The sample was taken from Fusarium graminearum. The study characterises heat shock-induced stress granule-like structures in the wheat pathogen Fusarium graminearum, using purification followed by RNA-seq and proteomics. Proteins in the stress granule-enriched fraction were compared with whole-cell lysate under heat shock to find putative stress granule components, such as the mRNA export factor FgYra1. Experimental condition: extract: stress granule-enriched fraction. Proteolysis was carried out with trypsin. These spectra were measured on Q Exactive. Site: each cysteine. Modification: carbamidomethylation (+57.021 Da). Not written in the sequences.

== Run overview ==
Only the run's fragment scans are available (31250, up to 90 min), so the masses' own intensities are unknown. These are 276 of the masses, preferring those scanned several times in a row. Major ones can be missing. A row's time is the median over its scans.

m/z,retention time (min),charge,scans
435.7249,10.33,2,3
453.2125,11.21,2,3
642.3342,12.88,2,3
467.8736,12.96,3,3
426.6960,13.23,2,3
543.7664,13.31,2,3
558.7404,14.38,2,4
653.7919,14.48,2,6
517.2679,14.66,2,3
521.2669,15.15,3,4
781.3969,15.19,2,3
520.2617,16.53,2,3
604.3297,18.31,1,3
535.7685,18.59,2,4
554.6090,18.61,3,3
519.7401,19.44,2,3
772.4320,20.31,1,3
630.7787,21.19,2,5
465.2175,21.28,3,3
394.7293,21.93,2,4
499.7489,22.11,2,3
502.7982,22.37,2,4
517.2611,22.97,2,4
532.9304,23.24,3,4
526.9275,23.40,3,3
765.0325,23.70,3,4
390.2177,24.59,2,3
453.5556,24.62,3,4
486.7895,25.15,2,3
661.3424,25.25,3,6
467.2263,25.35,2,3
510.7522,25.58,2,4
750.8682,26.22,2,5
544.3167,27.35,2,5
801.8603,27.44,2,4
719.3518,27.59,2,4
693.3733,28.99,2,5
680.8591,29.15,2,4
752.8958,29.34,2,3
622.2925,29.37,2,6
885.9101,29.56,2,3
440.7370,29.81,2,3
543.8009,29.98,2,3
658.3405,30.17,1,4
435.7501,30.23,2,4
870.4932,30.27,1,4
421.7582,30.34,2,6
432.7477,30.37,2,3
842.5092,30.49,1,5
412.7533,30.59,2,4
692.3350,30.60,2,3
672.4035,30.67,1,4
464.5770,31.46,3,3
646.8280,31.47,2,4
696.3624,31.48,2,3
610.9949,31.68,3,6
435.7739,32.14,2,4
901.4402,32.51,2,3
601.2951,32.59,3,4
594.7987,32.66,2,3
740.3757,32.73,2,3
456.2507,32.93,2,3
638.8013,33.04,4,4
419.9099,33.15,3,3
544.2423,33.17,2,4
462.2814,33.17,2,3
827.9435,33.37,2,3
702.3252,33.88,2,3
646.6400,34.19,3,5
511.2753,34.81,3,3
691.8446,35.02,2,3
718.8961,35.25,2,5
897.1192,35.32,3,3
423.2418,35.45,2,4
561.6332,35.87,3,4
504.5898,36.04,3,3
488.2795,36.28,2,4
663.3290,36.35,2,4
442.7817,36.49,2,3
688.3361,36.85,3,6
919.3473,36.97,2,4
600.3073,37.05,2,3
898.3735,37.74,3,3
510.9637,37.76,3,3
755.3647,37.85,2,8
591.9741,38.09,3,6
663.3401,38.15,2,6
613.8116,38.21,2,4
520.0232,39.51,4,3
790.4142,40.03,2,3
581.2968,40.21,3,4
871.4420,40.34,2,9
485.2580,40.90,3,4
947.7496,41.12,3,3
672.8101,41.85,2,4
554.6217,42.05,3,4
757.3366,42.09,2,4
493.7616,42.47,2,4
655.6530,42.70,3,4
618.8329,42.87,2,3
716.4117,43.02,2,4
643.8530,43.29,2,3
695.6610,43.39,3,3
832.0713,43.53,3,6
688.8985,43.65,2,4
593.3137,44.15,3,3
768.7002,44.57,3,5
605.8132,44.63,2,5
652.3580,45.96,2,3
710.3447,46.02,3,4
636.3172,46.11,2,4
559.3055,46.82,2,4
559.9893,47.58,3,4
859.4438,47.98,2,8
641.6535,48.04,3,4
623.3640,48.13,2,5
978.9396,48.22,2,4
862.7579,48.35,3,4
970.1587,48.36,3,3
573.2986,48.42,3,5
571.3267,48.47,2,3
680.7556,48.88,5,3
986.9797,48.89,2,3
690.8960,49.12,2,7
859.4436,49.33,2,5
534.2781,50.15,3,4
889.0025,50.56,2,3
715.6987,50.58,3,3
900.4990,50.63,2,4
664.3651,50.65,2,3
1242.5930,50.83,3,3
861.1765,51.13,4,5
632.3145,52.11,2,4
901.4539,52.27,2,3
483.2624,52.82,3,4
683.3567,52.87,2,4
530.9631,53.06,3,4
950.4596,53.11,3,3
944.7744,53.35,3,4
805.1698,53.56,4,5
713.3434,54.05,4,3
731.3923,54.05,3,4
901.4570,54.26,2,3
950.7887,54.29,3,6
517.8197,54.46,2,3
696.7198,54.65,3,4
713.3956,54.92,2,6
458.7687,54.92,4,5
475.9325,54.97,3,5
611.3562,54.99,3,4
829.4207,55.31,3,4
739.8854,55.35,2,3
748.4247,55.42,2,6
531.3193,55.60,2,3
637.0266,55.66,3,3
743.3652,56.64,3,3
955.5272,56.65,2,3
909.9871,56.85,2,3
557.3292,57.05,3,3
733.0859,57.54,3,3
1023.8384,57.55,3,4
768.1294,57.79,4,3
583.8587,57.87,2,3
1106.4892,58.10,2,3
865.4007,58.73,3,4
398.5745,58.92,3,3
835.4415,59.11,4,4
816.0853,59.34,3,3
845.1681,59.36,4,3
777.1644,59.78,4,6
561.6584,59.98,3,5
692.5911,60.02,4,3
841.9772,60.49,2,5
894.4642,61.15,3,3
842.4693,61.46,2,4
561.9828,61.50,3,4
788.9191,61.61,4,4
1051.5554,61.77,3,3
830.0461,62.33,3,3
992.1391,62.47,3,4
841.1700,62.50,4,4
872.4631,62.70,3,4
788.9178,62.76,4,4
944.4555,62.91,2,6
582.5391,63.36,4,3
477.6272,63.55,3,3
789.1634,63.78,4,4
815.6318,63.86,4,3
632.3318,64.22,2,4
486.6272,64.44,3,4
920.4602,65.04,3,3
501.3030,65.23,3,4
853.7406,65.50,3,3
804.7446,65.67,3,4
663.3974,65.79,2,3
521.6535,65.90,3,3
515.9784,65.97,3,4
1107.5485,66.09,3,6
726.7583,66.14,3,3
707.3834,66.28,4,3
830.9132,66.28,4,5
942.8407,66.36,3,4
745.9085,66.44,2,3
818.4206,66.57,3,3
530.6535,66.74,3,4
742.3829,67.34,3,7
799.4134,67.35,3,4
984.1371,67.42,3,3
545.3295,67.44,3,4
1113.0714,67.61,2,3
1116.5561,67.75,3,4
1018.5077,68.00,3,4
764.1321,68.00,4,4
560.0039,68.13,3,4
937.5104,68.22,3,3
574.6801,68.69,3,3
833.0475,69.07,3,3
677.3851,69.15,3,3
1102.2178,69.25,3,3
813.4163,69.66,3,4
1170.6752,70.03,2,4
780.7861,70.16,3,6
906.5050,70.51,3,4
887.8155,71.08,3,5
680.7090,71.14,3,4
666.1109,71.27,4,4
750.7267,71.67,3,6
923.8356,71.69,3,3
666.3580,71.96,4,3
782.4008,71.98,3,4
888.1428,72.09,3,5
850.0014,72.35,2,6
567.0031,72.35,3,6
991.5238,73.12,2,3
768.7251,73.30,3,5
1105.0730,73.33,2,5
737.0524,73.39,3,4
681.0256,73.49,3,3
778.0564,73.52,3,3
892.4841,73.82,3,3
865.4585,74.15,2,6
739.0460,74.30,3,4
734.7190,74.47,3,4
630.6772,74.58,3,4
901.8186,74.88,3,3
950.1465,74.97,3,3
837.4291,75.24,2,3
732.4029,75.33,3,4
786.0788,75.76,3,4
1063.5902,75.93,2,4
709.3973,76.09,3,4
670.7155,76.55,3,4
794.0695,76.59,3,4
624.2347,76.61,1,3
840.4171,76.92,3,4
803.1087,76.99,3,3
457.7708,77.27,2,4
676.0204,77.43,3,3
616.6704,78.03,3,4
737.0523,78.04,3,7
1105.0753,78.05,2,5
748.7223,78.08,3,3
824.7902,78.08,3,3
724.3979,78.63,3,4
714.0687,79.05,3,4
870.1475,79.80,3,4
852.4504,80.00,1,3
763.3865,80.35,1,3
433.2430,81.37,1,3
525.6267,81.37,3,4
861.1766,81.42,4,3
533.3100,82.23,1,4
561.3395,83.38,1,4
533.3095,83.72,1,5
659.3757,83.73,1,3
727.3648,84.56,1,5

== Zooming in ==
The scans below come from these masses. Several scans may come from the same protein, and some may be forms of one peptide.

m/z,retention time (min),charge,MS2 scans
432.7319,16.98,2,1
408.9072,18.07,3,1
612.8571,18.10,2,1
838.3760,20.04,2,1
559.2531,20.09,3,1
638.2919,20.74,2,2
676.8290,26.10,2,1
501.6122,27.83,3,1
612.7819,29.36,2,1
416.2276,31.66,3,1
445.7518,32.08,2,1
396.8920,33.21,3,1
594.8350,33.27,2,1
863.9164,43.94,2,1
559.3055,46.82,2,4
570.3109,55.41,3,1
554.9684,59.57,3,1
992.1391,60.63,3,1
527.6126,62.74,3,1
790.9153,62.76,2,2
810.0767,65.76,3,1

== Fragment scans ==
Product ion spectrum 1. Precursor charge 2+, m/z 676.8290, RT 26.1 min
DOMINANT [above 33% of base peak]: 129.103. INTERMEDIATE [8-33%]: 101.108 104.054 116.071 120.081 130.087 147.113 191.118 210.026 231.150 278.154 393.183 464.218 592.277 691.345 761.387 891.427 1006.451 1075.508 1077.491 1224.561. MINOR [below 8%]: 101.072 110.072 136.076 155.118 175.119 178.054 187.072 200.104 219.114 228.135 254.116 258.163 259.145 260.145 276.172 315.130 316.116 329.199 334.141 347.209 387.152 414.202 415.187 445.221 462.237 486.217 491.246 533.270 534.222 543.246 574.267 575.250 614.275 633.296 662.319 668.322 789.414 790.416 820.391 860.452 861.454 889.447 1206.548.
Proposed peptide: KFADAEVQADMK - 0.99
What each peak is:
- 129.103: y1-H2O
- 1077.491: y10
- 278.154: y2
- 147.113: y1
- 1224.561: y11
- 120.081: immonium F
- 891.427: y8
- 464.218: y4
- 1075.508: b10
- 130.087: y1-NH3
- 1006.451: y9
- 691.345: y6
- 101.108: a1
- 592.277: y5
- 761.387: b7
- 191.118: internal FA-CO
- 393.183: y3
- 104.054: immonium M
- 662.319: b6
- 820.391: y7
- 276.172: b2
- 462.237: b4
- 219.114: internal FA
- 861.454: a8
- 315.130: internal QAD
- 387.152: internal ADAE
- 347.209: b3
- 258.163: b2-H2O
- 228.135: internal VQ
- 575.250: y5-NH3
- 101.072: immonium Q
- 889.447: b8
- 334.141: internal FAD
- 200.104: internal QA
- 259.145: b2-NH3
- 329.199: b3-H2O
- 414.202: internal VQAD
- 260.145: y2-H2O
- 445.221: b8(2+)
- 574.267: y5-H2O
- 1206.548: b11
- 187.072: internal AD
- 668.322: p-NH3(2+)
- 316.116: internal DAE
- 533.270: b5

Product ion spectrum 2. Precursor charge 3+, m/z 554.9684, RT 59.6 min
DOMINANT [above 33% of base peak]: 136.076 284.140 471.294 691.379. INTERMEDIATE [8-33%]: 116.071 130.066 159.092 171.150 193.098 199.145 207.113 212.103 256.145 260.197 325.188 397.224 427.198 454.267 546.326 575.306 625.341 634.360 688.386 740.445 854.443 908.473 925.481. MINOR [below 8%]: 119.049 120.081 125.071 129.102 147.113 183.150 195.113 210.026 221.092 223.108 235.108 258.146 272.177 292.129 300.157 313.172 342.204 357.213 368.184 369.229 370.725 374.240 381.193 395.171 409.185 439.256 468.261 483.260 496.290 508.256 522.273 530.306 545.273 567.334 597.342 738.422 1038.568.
Proposed peptide: none found

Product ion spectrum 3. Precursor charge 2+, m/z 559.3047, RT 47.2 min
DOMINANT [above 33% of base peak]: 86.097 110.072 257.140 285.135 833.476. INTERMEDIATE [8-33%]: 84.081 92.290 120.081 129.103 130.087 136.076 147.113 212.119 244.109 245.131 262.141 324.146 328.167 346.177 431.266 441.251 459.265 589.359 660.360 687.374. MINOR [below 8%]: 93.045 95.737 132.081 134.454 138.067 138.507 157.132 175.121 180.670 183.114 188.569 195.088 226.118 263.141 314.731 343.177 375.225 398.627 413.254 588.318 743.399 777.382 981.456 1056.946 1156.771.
Proposed peptide: HFPFTIIDK - 0.99
What each peak is:
- 110.072: immonium H
- 257.140: a2
- 285.135: b2
- 86.097: immonium L/I
- 833.476: y7
- 346.177: internal PFT
- 120.081: immonium F
- 129.103: y1-H2O
- 147.113: y1
- 459.265: internal PFTI
- 262.141: y2
- 328.167: internal PFT-H2O
- 84.081: immonium K-NH3
- 130.087: y1-NH3
- 589.359: y5
- 245.131: internal FP
- 687.374: internal PFTIID
- 375.225: y3

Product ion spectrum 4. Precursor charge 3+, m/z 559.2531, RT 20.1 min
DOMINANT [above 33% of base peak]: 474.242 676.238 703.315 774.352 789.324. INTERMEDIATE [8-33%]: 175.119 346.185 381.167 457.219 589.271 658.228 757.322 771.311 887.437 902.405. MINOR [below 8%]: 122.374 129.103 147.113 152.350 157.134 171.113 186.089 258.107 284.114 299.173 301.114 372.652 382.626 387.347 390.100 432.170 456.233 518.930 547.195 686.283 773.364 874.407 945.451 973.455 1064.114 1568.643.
Proposed peptide: EDRCDIIANDQGNR - 0.99
What each peak is:
- 676.238: b5
- 789.324: b6
- 774.352: y7
- 703.315: y6
- 474.242: y4
- 658.228: b5-H2O
- 757.322: y7-NH3
- 902.405: b7
- 589.271: y5
- 346.185: y3
- 457.219: y4-NH3
- 771.311: b6-H2O
- 175.119: y1
- 887.437: y8
- 686.283: y6-NH3
- 301.114: internal AND
- 874.407: a7
- 973.455: b8
- 299.173: internal IAN
- 456.233: y4-H2O
- 945.451: a8
- 547.195: internal DRCD
- 432.170: internal DRC
- 186.089: internal AN

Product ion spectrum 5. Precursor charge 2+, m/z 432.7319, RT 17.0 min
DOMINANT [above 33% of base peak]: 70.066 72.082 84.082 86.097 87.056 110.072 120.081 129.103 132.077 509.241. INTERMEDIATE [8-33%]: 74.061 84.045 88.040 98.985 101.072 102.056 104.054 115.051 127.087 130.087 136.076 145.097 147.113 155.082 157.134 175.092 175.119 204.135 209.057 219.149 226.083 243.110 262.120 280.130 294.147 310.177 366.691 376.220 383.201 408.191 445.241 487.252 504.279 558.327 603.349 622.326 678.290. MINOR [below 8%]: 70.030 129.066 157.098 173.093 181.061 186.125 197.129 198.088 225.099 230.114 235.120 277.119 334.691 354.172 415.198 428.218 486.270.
Proposed peptide: GGFVQTQK - 0.85
What each peak is:
- 129.103: y1-H2O
- 120.081: immonium F
- 84.082: immonium K-NH3
- 72.082: immonium V
- 87.056: a2
- 147.113: y1
- 84.045: immonium Q-NH3
- 74.061: immonium T
- 130.087: y1-NH3
- 115.051: b2
- 603.349: y5
- 262.120: b3
- 101.072: immonium Q
- 504.279: y4
- 487.252: y4-NH3
- 376.220: y3
- 486.270: y4-H2O

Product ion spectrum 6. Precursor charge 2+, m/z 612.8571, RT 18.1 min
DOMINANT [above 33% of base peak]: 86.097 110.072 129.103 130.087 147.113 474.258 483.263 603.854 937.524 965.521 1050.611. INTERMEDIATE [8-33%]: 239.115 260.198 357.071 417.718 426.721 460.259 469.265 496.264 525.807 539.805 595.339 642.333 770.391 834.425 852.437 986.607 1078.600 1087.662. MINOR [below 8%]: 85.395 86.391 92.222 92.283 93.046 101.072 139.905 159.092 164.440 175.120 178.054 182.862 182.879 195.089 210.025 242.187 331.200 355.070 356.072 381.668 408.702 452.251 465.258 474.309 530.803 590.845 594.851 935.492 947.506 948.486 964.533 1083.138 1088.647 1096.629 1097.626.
Proposed peptide: HTTRPATSLIK - 0.99
What each peak is:
- 86.097: immonium L/I
- 147.113: y1
- 965.521: b9
- 483.263: b9(2+)
- 110.072: immonium H
- 130.087: y1-NH3
- 937.524: a9
- 603.854: p-H2O(2+)
- 474.258: b9-H2O(2+)
- 129.103: y1-H2O
- 1050.611: a10
- 426.721: b8(2+)
- 1078.600: b10
- 260.198: y2
- 852.437: b8
- 539.805: b10(2+)
- 417.718: b8-H2O(2+)
- 239.115: b2
- 834.425: b8-H2O
- 496.264: b4
- 986.607: y9
- 530.803: b10-H2O(2+)
- 947.506: b9-H2O
- 242.187: y2-H2O
- 948.486: b9-NH3

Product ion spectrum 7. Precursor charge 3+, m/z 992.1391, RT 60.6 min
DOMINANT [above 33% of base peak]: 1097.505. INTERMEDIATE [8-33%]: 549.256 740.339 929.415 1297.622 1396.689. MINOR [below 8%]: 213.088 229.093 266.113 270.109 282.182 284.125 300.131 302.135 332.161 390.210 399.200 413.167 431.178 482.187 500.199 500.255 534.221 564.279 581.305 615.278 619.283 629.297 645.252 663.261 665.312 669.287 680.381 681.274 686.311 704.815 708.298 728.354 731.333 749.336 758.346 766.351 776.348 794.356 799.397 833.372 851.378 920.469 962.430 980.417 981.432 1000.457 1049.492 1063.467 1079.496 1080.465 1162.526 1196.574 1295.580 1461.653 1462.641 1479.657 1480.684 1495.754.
Proposed peptide: ETAESYLGETVNNAVVTVPAYFNDSQR - 0.99
What each peak is:
- 1097.505: y9
- 1297.622: y11
- 1396.689: y12
- 549.256: y9(2+)
- 929.415: y7
- 390.210: y3
- 766.351: y6
- 1196.574: y10
- 776.348: b7-H2O
- 1080.465: y9-NH3
- 1000.457: y8
- 794.356: b7
- 1479.657: b14
- 413.167: b4-H2O
- 663.261: b6-H2O
- 300.131: internal NNA
- 980.417: b9
- 1495.754: y13
- 619.283: y5
- 1162.526: b11-H2O
- 399.200: internal VNNA
- 284.125: b3-H2O
- 500.199: b5-H2O
- 681.274: b6
- 431.178: b4
- 1063.467: b10-H2O
- 229.093: internal NN
- 1462.641: b14-NH3
- 302.135: b3
- 1079.496: y9-H2O
- 332.161: internal PAY
- 833.372: b8-H2O
- 851.378: b8
- 213.088: b2-H2O
- 1461.653: b14-H2O
- 708.298: internal PAYFND

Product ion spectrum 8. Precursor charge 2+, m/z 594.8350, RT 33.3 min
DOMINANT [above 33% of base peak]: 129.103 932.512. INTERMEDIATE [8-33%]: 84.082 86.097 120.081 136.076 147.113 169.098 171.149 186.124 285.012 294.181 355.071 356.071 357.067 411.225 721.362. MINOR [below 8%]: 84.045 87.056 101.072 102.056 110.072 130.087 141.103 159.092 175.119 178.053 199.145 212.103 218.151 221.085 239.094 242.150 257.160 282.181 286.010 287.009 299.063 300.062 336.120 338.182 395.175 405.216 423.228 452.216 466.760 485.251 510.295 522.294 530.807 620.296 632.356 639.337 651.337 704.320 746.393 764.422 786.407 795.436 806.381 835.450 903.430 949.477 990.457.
Proposed peptide: AGKPAIEVEFK - 0.99
What each peak is:
- 129.103: y1-H2O
- 932.512: y8
- 86.097: immonium L/I
- 84.082: immonium K-NH3
- 147.113: y1
- 120.081: immonium F
- 411.225: internal PAIE
- 294.181: y2
- 466.760: y8(2+)
- 639.337: internal PAIEVE
- 522.294: y4
- 102.056: immonium E
- 84.045: immonium E-H2O
- 510.295: internal PAIEV
- 764.422: y6
- 651.337: y5
- 282.181: internal PAI
- 130.087: y1-NH3
- 423.228: y3
- 405.216: y3-H2O
- 101.072: a2
- 530.807: y9(2+)
- 257.160: b3

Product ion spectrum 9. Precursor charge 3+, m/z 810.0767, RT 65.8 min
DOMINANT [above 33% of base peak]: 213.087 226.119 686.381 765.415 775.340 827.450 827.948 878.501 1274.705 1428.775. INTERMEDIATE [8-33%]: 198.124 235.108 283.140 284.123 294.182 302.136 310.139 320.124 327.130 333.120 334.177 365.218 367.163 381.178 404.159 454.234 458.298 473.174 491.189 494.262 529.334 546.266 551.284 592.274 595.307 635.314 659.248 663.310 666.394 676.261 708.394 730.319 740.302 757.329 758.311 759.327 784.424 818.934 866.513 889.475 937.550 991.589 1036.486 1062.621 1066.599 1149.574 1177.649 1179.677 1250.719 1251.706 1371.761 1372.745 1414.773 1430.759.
Proposed peptide: not identified

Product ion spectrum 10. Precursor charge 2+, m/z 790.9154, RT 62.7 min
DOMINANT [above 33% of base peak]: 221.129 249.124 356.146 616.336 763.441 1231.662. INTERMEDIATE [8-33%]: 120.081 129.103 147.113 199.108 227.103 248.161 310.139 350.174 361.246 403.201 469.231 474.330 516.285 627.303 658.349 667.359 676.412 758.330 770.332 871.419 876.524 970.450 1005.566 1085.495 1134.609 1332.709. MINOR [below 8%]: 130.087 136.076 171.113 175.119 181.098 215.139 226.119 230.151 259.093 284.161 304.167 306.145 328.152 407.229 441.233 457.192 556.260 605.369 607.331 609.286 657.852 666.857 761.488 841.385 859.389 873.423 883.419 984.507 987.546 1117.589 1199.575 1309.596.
Proposed peptide: TFTPEEISAMILTK - 0.99
What each peak is:
- 221.129: a2
- 249.124: b2
- 616.336: y11(2+)
- 763.441: y7
- 1231.662: y11
- 356.146: internal PEE
- 1005.566: y9
- 227.103: internal PE
- 199.108: internal TP
- 876.524: y8
- 120.081: immonium F
- 248.161: y2
- 361.246: y3
- 1134.609: y10
- 129.103: y1-H2O
- 469.231: internal PEEI
- 350.174: b3
- 147.113: y1
- 676.412: y6
- 667.359: y12(2+) M+1
- 474.330: y4
- 627.303: internal PEEISA
- 310.139: internal TPE-H2O
- 403.201: internal ISAM
- 1332.709: y12
- 658.349: y12-NH3(2+)
- 605.369: y5
- 666.857: y12(2+)
- 657.852: y12-H2O(2+)
- 171.113: internal TP-CO
- 457.192: internal TPEE
- 328.152: internal TPE
- 181.098: internal TP-H2O
- 259.093: internal EE
- 607.331: y11-H2O(2+)
- 130.087: y1-NH3
- 556.260: internal PEEIS
- 230.151: y2-H2O
- 1117.589: y10-NH3
- 215.139: internal LT

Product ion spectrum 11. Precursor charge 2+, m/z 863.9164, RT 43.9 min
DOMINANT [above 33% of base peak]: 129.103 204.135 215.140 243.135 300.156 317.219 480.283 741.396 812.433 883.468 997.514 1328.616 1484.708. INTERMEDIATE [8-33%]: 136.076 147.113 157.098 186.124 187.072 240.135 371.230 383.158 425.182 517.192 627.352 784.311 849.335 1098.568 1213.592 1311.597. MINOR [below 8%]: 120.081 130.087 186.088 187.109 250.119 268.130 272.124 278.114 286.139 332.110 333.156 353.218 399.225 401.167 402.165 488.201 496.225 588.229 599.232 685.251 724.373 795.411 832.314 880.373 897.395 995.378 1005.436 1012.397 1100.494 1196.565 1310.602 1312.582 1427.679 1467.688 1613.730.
Proposed peptide: IEGVDDTNAANFYLGK - 0.99
What each peak is:
- 300.156: b3
- 243.135: b2
- 215.140: a2
- 1328.616: y12
- 204.135: y2
- 812.433: y7
- 317.219: y3
- 480.283: y4
- 741.396: y6
- 1484.708: y14
- 129.103: y1-H2O
- 883.468: y8
- 997.514: y9
- 1098.568: y10
- 371.230: a4
- 627.352: y5
- 1213.592: y11
- 136.076: immonium Y
- 187.072: internal EG
- 147.113: y1
- 1311.597: y12-NH3
- 425.182: internal NFY
- 186.124: y2-H2O
- 157.098: internal GV
- 401.167: internal EGVD
- 286.139: internal EGV
- 130.087: y1-NH3
- 272.124: internal GVD
- 120.081: immonium F
- 1427.679: y13
- 1310.602: y12-H2O
- 333.156: internal ANF
- 399.225: b4
- 268.130: internal EGV-H2O
- 724.373: y6-NH3
- 332.110: internal DDT
- 1100.494: b11
- 1196.565: y11-NH3
- 795.411: y7-NH3
- 402.165: internal DTNA
- 186.088: internal NA
- 496.225: internal ANFY
- 897.395: b9-H2O
- 187.109: y2-NH3
- 1467.688: y14-NH3

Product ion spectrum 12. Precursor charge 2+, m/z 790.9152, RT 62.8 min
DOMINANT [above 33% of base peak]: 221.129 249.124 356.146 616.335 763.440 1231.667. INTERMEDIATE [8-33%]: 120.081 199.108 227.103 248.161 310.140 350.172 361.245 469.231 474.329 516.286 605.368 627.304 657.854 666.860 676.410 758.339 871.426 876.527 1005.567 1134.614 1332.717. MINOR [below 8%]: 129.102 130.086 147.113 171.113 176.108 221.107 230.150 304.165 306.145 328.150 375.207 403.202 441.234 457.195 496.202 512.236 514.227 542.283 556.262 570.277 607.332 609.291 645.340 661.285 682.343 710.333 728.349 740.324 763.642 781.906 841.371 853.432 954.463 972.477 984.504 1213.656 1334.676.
The same precursor as scan 10 and at about the same time. Shared peaks include scan 10's y7, y8, y9, y10, y11, y11(2+), y12 and y12(2+).
Proposed peptide: TFTPEEISAMILTK - 0.99
What each peak is:
- 221.129: a2
- 249.124: b2
- 1231.667: y11
- 616.335: y11(2+)
- 763.440: y7
- 356.146: internal PEE
- 1005.567: y9
- 227.103: internal PE
- 876.527: y8
- 248.161: y2
- 469.231: internal PEEI
- 1134.614: y10
- 361.245: y3
- 350.172: b3
- 199.108: internal TP
- 676.410: y6
- 1332.717: y12
- 474.329: y4
- 666.860: y12(2+)
- 605.368: y5
- 627.304: internal PEEISA
- 657.854: y12-H2O(2+)
- 120.081: immonium F
- 310.140: internal TPE-H2O
- 403.202: internal ISAM
- 129.102: y1-H2O
- 147.113: y1
- 171.113: internal TP-CO
- 328.150: internal TPE
- 607.332: y11-H2O(2+)
- 457.195: internal TPEE
- 556.262: internal PEEIS
- 130.086: y1-NH3
- 1213.656: y11-H2O
- 230.150: y2-H2O
- 781.906: p-H2O(2+)

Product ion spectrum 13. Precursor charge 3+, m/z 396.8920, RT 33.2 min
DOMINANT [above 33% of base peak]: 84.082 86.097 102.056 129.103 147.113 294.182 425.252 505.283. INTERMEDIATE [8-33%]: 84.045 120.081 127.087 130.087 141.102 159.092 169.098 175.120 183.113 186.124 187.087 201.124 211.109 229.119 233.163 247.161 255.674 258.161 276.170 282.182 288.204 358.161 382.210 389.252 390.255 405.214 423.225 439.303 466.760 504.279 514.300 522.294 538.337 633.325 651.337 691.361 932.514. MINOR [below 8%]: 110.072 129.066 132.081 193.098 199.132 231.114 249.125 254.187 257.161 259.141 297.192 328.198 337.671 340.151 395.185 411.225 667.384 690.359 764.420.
Same neutral mass as scan 8, in a different charge state and at about the same time. Recurring here: scan 8's y1, y2, y3, y4, y5, y6, y8 and y8(2+).
Proposed peptide: AGKPAIEVEFK - 0.99
What each peak is:
- 86.097: immonium L/I
- 129.103: y1-H2O
- 425.252: b5
- 294.182: y2
- 84.082: immonium K-NH3
- 147.113: y1
- 102.056: immonium E
- 405.214: y3-H2O
- 120.081: immonium F
- 522.294: y4
- 169.098: b4-NH3(2+)
- 651.337: y5
- 84.045: immonium E-H2O
- 229.119: internal EV
- 504.279: y4-H2O
- 130.087: y1-NH3
- 186.124: internal GK
- 538.337: b6
- 633.325: y5-H2O
- 201.124: internal EV-CO
- 423.225: y3
- 282.182: internal PAI
- 211.109: internal EV-H2O
- 466.760: y8(2+)
- 276.170: y2-H2O
- 932.514: y8
- 358.161: internal EVE
- 411.225: internal PAIE
- 340.151: internal EVE-H2O
- 667.384: b7
- 257.161: b3
- 764.420: y6
- 129.066: b2
- 297.192: internal KPA

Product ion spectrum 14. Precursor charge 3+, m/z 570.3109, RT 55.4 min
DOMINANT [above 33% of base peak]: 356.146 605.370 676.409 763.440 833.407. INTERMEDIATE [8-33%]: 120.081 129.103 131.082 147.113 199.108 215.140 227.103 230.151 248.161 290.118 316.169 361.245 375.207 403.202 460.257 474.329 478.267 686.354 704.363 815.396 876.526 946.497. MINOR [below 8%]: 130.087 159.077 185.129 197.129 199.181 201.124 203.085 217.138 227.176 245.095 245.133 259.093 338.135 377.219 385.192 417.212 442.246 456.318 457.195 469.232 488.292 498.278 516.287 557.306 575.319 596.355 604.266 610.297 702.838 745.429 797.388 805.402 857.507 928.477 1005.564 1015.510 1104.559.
Compared with scan 10, this peptide measures about 128.09 Da heavier. Recurring here: scan 10's y2, y3, y4, y5, y6, y7, y8 and y9. Shifted by that mass: scan 10's b2 to 377.219 (b3 here), b3 to 478.267 (b4 here).
Proposed peptide: KTFTPEEISAMILTK - 0.99
What each peak is:
- 763.440: y7
- 833.407: b7
- 676.409: y6
- 605.370: y5
- 356.146: internal PEE
- 478.267: b4
- 704.363: b6
- 361.245: y3
- 460.257: b4-H2O
- 248.161: y2
- 290.118: internal SAM
- 403.202: internal ISAM
- 474.329: y4
- 815.396: b7-H2O
- 227.103: internal PE
- 876.526: y8
- 129.103: y1-H2O
- 147.113: y1
- 215.140: internal LT
- 199.108: internal TP
- 316.169: internal AMI
- 131.082: internal SA-CO
- 946.497: b8
- 686.354: b6-H2O
- 230.151: b2
- 120.081: immonium F
- 1005.564: y9
- 203.085: internal AM
- 217.138: internal MI-CO
- 456.318: y4-H2O
- 130.087: y1-NH3
- 745.429: y7-H2O
- 199.181: internal IL-CO
- 469.232: internal PEEI
- 159.077: internal SA
- 245.133: internal MI
- 227.176: internal IL
- 197.129: internal LT-H2O
- 928.477: b8-H2O
- 575.319: b5
- 1104.559: b10
- 457.195: internal TPEE
- 338.135: internal PEE-H2O
- 1015.510: b9-H2O
- 377.219: b3
- 557.306: b5-H2O
- 201.124: internal IS
- 259.093: internal EE

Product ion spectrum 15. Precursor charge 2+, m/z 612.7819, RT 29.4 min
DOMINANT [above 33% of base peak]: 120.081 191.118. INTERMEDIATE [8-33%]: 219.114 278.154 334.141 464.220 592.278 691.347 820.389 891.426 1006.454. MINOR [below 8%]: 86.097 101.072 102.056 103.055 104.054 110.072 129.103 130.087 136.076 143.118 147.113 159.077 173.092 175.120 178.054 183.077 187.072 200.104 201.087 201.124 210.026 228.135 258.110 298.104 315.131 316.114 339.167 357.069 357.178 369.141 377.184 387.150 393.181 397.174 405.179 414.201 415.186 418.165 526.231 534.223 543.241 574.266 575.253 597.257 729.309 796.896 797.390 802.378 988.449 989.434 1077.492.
Compared with scan 1, the neutral mass is about 128.09 Da lighter. The peaks in common include that scan's y3, y4, y5, y6, y7, y8, y9 and y10. Moved by the same mass: scan 1's b3 to 219.114 (b2 here), b4 to 334.141 (b3 here), b5 to 405.179 (b4 here), b6 to 534.223 (b5 here).
Proposed peptide: FADAEVQADMK - 0.99
What each peak is:
- 120.081: immonium F
- 191.118: a2
- 1006.454: y9
- 219.114: b2
- 334.141: b3
- 691.347: y6
- 278.154: y2
- 891.426: y8
- 820.389: y7
- 464.220: y4
- 592.278: y5
- 316.114: internal DAE
- 1077.492: y10
- 187.072: internal AD
- 393.181: y3
- 147.113: y1
- 129.103: y1-H2O
- 575.253: y5-NH3
- 315.131: internal QAD
- 159.077: internal AD-CO
- 414.201: internal VQAD
- 201.087: internal AE
- 415.186: internal DAEV
- 228.135: internal VQ
- 574.266: y5-H2O
- 387.150: internal ADAE
- 101.072: immonium Q
- 130.087: y1-NH3
- 104.054: immonium M
- 339.167: internal EVQ-H2O
- 258.110: internal ADA
- 183.077: internal AE-H2O
- 802.378: y7-H2O
- 377.184: a4
- 102.056: immonium E
- 357.178: internal EVQ
- 200.104: internal QA
- 405.179: b4
- 298.104: internal DAE-H2O
- 989.434: y9-NH3
- 988.449: y9-H2O
- 173.092: internal AE-CO
- 534.223: b5

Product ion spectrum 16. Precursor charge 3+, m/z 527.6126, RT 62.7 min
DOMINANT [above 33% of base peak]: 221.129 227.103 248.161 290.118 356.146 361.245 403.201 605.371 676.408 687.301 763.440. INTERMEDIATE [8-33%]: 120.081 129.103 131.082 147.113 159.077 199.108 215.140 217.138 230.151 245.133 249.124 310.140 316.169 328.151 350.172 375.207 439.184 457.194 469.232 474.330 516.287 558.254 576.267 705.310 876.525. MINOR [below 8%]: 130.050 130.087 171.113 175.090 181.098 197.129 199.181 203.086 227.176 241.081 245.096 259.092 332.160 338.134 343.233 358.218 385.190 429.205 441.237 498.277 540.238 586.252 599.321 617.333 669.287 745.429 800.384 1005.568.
The same neutral mass as scan 12, in a different charge state and at about the same time. Shared peaks include scan 12's y2, y3, y4, y5, y6, y7, y8 and y9.
Proposed peptide: TFTPEEISAMILTK - 0.99
What each peak is:
- 763.440: y7
- 356.146: internal PEE
- 221.129: a2
- 361.245: y3
- 605.371: y5
- 248.161: y2
- 227.103: internal PE
- 676.408: y6
- 403.201: internal ISAM
- 290.118: internal SAM
- 687.301: b6-H2O
- 249.124: b2
- 474.330: y4
- 457.194: internal TPEE
- 199.108: internal TP
- 328.151: internal TPE
- 705.310: b6
- 350.172: b3
- 147.113: y1
- 131.082: internal SA-CO
- 120.081: immonium F
- 558.254: b5-H2O
- 129.103: y1-H2O
- 217.138: internal MI-CO
- 876.525: y8
- 245.133: internal MI
- 316.169: internal AMI
- 230.151: y2-H2O
- 215.140: internal LT
- 576.267: b5
- 159.077: internal SA
- 310.140: internal TPE-H2O
- 469.232: internal PEEI
- 203.086: internal AM
- 745.429: y7-H2O
- 338.134: internal PEE-H2O
- 241.081: internal EE-H2O
- 130.087: y1-NH3
- 175.090: internal AM-CO
- 181.098: internal TP-H2O
- 332.160: b3-H2O
- 1005.568: y9
- 259.092: internal EE
- 343.233: y3-H2O
- 358.218: internal MIL
- 171.113: internal TP-CO
- 800.384: b7-H2O
- 199.181: internal IL-CO
- 227.176: internal IL
- 197.129: internal LT-H2O

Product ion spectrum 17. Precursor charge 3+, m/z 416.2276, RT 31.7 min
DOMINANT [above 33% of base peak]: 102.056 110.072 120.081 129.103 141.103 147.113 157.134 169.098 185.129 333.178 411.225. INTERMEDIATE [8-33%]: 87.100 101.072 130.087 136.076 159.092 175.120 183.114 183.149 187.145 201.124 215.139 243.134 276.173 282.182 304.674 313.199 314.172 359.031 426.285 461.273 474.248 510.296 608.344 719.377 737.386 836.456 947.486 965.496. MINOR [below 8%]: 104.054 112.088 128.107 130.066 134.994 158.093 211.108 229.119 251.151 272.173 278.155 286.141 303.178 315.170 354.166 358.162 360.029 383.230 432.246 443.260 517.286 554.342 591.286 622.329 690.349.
Proposed peptide: PAIEVEFKGEK - 0.99
What each peak is:
- 129.103: y1-H2O
- 157.134: internal AI-CO
- 120.081: immonium F
- 141.103: a2
- 169.098: b2
- 147.113: y1
- 411.225: b4
- 102.056: immonium E
- 333.178: y3
- 185.129: internal AI
- 130.087: y1-NH3
- 737.386: y6
- 836.456: y7
- 965.496: y8
- 608.344: y5
- 461.273: y4
- 243.134: internal IE
- 215.139: internal IE-CO
- 282.182: b3
- 201.124: internal EV-CO
- 304.674: y5(2+)
- 276.173: internal FK
- 314.172: internal AIE
- 474.248: y8-H2O(2+)
- 719.377: y6-H2O
- 947.486: y8-H2O
- 510.296: b5
- 358.162: internal EVE
- 443.260: y4-H2O
- 229.119: internal EV
- 315.170: y3-H2O
- 383.230: a4
- 211.108: internal EV-H2O

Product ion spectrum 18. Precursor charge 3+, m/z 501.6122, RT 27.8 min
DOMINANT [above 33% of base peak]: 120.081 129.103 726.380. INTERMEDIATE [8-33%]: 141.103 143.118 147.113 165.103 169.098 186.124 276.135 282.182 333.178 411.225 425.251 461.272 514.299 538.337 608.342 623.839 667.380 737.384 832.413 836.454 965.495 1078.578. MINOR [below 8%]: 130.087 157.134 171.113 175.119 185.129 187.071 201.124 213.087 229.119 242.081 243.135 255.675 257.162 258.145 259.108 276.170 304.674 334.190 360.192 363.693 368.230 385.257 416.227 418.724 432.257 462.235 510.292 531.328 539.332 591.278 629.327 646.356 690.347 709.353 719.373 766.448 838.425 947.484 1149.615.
Compared with scan 17, the neutral mass is about 256.15 Da heavier. Shared peaks include that scan's y1, y3, y4, y5, y5(2+), y6, y7 and y8. Shifted by that mass: that scan's b2 to 425.251 (b5 here), b3 to 538.337 (b6 here), b4 to 667.380 (b7 here), b5 to 766.448 (b8 here).
Proposed peptide: AGKPAIEVEFKGEK - 0.99
What each peak is:
- 129.103: y1-H2O
- 120.081: immonium F
- 169.098: b4-NH3(2+)
- 186.124: internal GK
- 737.384: y6
- 608.342: y5
- 836.454: y7
- 623.839: y11(2+)
- 965.495: y8
- 333.178: y3
- 538.337: b6
- 667.380: b7
- 425.251: b5
- 282.182: internal PAI
- 411.225: internal PAIE
- 1078.578: y9
- 147.113: y1
- 461.272: y4
- 130.087: y1-NH3
- 1149.615: y10
- 719.373: y6-H2O
- 276.170: internal FK
- 201.124: internal EV-CO
- 360.192: y6-H2O(2+)
- 947.484: y8-H2O
- 229.119: internal EV
- 185.129: internal AI
- 304.674: y5(2+)
- 243.135: internal IE
- 416.227: y11(3+)
- 462.235: internal EFKG
- 187.071: internal GE
- 510.292: internal PAIEV
- 157.134: internal AI-CO
- 258.145: y2-H2O
- 334.190: b7(2+)
- 766.448: b8
- 257.162: b3
Probably co-isolated: FQPDEPIR [z=2] - y1 175.119, b2 276.135, y3 385.257, y4 514.299, y5 629.327, y6 726.380

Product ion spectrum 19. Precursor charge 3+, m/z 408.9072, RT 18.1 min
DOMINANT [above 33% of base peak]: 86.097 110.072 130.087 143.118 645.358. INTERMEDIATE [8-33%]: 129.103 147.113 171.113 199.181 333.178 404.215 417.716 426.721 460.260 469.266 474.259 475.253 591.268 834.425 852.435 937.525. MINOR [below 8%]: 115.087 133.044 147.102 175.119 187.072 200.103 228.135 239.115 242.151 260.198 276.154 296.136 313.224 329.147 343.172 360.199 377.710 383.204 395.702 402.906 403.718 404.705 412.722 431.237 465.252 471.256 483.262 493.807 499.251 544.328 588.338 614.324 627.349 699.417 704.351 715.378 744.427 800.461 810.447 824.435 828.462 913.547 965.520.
Same neutral mass as scan 6, at another charge and at about the same time. Recurring here: scan 6's b2, b8, b8(2+), b9, b9(2+), y1 and y2.
Proposed peptide: HTTRPATSLIK - 0.99
What each peak is:
- 86.097: immonium L/I
- 110.072: immonium H
- 130.087: y1-NH3
- 147.113: y1
- 129.103: y1-H2O
- 426.721: b8(2+)
- 417.716: b8-H2O(2+)
- 852.435: b8
- 834.425: b8-H2O
- 474.259: b9-H2O(2+)
- 937.525: a9
- 483.262: b9(2+)
- 965.520: b9
- 239.115: b2
- 544.328: y10(2+)
- 402.906: p-H2O(3+)
- 260.198: y2
- 383.204: b7(2+)
- 824.435: a8
- 493.807: y9(2+)
Probably co-isolated: AVGIAAGEK [z=2] - b2 171.113, b3 228.135, y2 276.154, y3 333.178, y4 404.215, y5 475.253, y6 588.338, y7 645.358, y8 744.427

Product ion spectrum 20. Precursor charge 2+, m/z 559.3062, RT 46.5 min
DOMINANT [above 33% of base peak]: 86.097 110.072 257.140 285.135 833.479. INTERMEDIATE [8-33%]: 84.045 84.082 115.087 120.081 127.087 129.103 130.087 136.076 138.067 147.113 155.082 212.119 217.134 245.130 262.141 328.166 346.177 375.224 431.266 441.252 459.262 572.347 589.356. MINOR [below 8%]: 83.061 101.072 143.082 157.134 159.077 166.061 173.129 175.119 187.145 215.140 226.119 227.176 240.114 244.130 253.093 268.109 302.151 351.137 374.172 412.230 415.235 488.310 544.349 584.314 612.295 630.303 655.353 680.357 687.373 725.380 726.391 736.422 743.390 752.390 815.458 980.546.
Same precursor as scan 3. Shared peaks include scan 3's b2, y1, y2, y3, y5 and y7.
Proposed peptide: HFPFTIIDK - 0.99
What each peak is:
- 257.140: a2
- 110.072: immonium H
- 285.135: b2
- 86.097: immonium L/I
- 833.479: y7
- 346.177: internal PFT
- 459.262: internal PFTI
- 120.081: immonium F
- 262.141: y2
- 147.113: y1
- 129.103: y1-H2O
- 84.082: immonium K-NH3
- 375.224: y3
- 245.130: internal FP
- 328.166: internal PFT-H2O
- 130.087: y1-NH3
- 217.134: internal FP-CO
- 572.347: internal PFTII
- 589.356: y5
- 630.303: b5
- 687.373: internal PFTIID
- 488.310: y4
- 612.295: b5-H2O
- 215.140: internal TI
- 980.546: y8
- 736.422: y6
- 743.390: b6
- 244.130: y2-H2O
- 725.380: b6-H2O
- 187.145: internal TI-CO
- 227.176: internal II

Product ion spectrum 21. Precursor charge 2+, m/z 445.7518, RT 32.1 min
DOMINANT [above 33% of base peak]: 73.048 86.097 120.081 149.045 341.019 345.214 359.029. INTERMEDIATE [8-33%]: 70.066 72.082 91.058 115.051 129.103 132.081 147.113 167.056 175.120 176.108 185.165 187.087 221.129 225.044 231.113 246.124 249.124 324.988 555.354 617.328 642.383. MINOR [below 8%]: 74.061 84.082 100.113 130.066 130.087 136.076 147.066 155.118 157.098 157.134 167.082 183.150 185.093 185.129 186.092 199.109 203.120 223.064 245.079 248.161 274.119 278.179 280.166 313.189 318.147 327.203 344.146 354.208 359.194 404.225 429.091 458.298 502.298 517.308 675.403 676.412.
Proposed peptide: FTSPLPTK - 0.99
What each peak is:
- 120.081: immonium F
- 345.214: y3
- 86.097: immonium L/I
- 221.129: a2
- 231.113: b2-H2O
- 642.383: y6
- 147.113: y1
- 70.066: immonium P
- 555.354: y5
- 129.103: y1-H2O
- 249.124: b2
- 278.179: y5(2+)
- 458.298: y4
- 248.161: y2
- 327.203: y3-H2O
- 84.082: immonium K-NH3
- 318.147: b3-H2O
- 130.087: y1-NH3
- 74.061: immonium T

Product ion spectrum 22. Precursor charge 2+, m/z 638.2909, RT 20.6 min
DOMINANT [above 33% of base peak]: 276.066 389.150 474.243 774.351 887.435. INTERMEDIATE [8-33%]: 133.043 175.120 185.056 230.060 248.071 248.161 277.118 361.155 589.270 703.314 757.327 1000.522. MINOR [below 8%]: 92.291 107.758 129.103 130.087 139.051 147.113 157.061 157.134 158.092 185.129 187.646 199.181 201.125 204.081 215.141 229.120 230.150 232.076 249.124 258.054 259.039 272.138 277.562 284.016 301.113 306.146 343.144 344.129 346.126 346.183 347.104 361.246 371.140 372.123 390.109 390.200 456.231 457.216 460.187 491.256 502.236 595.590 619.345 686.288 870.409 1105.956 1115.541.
Compared with scan 4, the neutral mass is about 400.17 Da lighter. Recurring here: that scan's y1, y3, y4, y5, y6, y7 and y8. Shifted by that mass: that scan's b5 to 276.066 (b2 here), b6 to 389.150 (b3 here), b7 to 502.236 (b4 here).
Proposed peptide: CDIIANDQGNR - 0.99
What each peak is:
- 276.066: b2
- 774.351: y7
- 389.150: b3
- 887.435: y8
- 474.243: y4
- 703.314: y6
- 361.155: a3
- 1000.522: y9
- 133.043: a1
- 248.071: a2
- 589.270: y5
- 175.120: y1
- 757.327: y7-NH3
- 457.216: y4-NH3
- 258.054: b2-H2O
- 346.183: y3
- 1115.541: y10
- 371.140: b3-H2O
- 870.409: y8-NH3
- 157.134: internal IA-CO
- 686.288: y6-NH3
- 456.231: y4-H2O
- 158.092: y1-NH3
- 229.120: internal DI
- 301.113: internal AND
- 201.125: internal DI-CO
- 185.129: internal IA
- 502.236: b4
- 272.138: y2-NH3

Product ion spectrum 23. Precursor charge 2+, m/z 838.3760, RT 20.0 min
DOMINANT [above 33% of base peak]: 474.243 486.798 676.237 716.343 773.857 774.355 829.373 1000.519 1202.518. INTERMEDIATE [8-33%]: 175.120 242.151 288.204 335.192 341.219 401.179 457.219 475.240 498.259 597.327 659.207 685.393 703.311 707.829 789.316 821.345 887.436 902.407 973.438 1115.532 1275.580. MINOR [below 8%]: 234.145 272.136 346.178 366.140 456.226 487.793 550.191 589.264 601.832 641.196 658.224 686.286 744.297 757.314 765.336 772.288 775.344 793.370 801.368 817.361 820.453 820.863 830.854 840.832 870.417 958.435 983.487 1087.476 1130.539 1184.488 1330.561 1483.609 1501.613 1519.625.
Same neutral mass as scan 4, in a different charge state and at about the same time. Recurring here: that scan's b8, y1, y3, y4, y5, y6, y7 and y8.
Proposed peptide: EDRCDIIANDQGNR - 0.99
What each peak is:
- 474.243: y4
- 829.373: p-H2O(2+)
- 716.343: y12(2+)
- 1202.518: b10
- 774.355: y7
- 676.237: b5
- 1000.519: y9
- 773.857: y13(2+)
- 887.436: y8
- 902.407: b7
- 175.120: y1
- 1275.580: y11
- 401.179: b3
- 789.316: b6
- 457.219: y4-NH3
- 707.829: y12-NH3(2+)
- 703.311: y6
- 659.207: b5-NH3
- 1115.532: y10
- 973.438: b8
- 589.264: y5
- 1501.613: b13
- 1184.488: b10-H2O
- 1330.561: b11
- 1087.476: b9
- 757.314: y7-NH3
- 272.136: y2-NH3
- 772.288: b6-NH3
- 686.286: y6-NH3
- 765.336: y13-NH3(2+)
- 346.178: y3
- 983.487: y9-NH3
- 1483.609: b13-H2O
- 870.417: y8-NH3
- 658.224: b5-H2O

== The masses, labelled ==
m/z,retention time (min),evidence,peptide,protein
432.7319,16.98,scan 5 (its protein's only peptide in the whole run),GGFVQTQK,JAB1/MPN/MOV34 metalloenzyme domain-containing protein (A0A9N8RFC5) (rests on one peptide)
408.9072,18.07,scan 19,HTTRPATSLIK,60S ribosomal protein L33-A (A0A2H3FWA8)
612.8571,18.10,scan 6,HTTRPATSLIK,60S ribosomal protein L33-A (A0A2H3FWA8)
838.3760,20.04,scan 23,EDRCDIIANDQGNR,Uncharacterized protein (A0A2H3HNI4)
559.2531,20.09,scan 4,EDRCDIIANDQGNR,Uncharacterized protein (A0A2H3HNI4)
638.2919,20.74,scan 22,CDIIANDQGNR,Uncharacterized protein (A0A2H3HNI4)
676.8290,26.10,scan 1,KFADAEVQADMK,Uncharacterized protein (A0A2H3HNI4)
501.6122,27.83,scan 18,AGKPAIEVEFKGEK,Uncharacterized protein (A0A2H3HNI4)
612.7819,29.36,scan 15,FADAEVQADMK,Uncharacterized protein (A0A2H3HNI4)
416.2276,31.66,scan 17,PAIEVEFKGEK,Uncharacterized protein (A0A2H3HNI4)
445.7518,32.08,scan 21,FTSPLPTK,60S ribosomal protein L33-A (A0A2H3FWA8)
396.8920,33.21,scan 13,AGKPAIEVEFK,Uncharacterized protein (A0A2H3HNI4)
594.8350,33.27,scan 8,AGKPAIEVEFK,Uncharacterized protein (A0A2H3HNI4)
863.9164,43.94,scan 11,IEGVDDTNAANFYLGK,60S ribosomal protein L33-A (A0A2H3FWA8)
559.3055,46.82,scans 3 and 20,HFPFTIIDK,Uncharacterized protein (A0A2H3HNI4)
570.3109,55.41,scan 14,KTFTPEEISAMILTK,Uncharacterized protein (A0A2H3HNI4)
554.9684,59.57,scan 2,unassigned,-
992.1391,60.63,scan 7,ETAESYLGETVNNAVVTVPAYFNDSQR,Uncharacterized protein (A0A2H3HNI4)
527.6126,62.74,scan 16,TFTPEEISAMILTK,Uncharacterized protein (A0A2H3HNI4)
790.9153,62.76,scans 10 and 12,TFTPEEISAMILTK,Uncharacterized protein (A0A2H3HNI4)
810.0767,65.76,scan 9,unassigned,-

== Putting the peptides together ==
- Scans 1, 3, 4, 7, 8, 10, 12, 13, 14, 15, 16, 17, 18, 20, 22 and 23: 11 peptides of Uncharacterized protein (FUG_LOCUS258077, A0A2H3HNI4, Gibberella zeae). These scans cover residues 21-34, 75-124 and 127-153 of its 653 residues.
- Scans 6, 11, 19 and 21: 3 peptides of 60S ribosomal protein L33-A (FUG_LOCUS580553, A0A2H3FWA8, Gibberella zeae). These scans cover residues 23-49 and 87-94 of its 109 residues.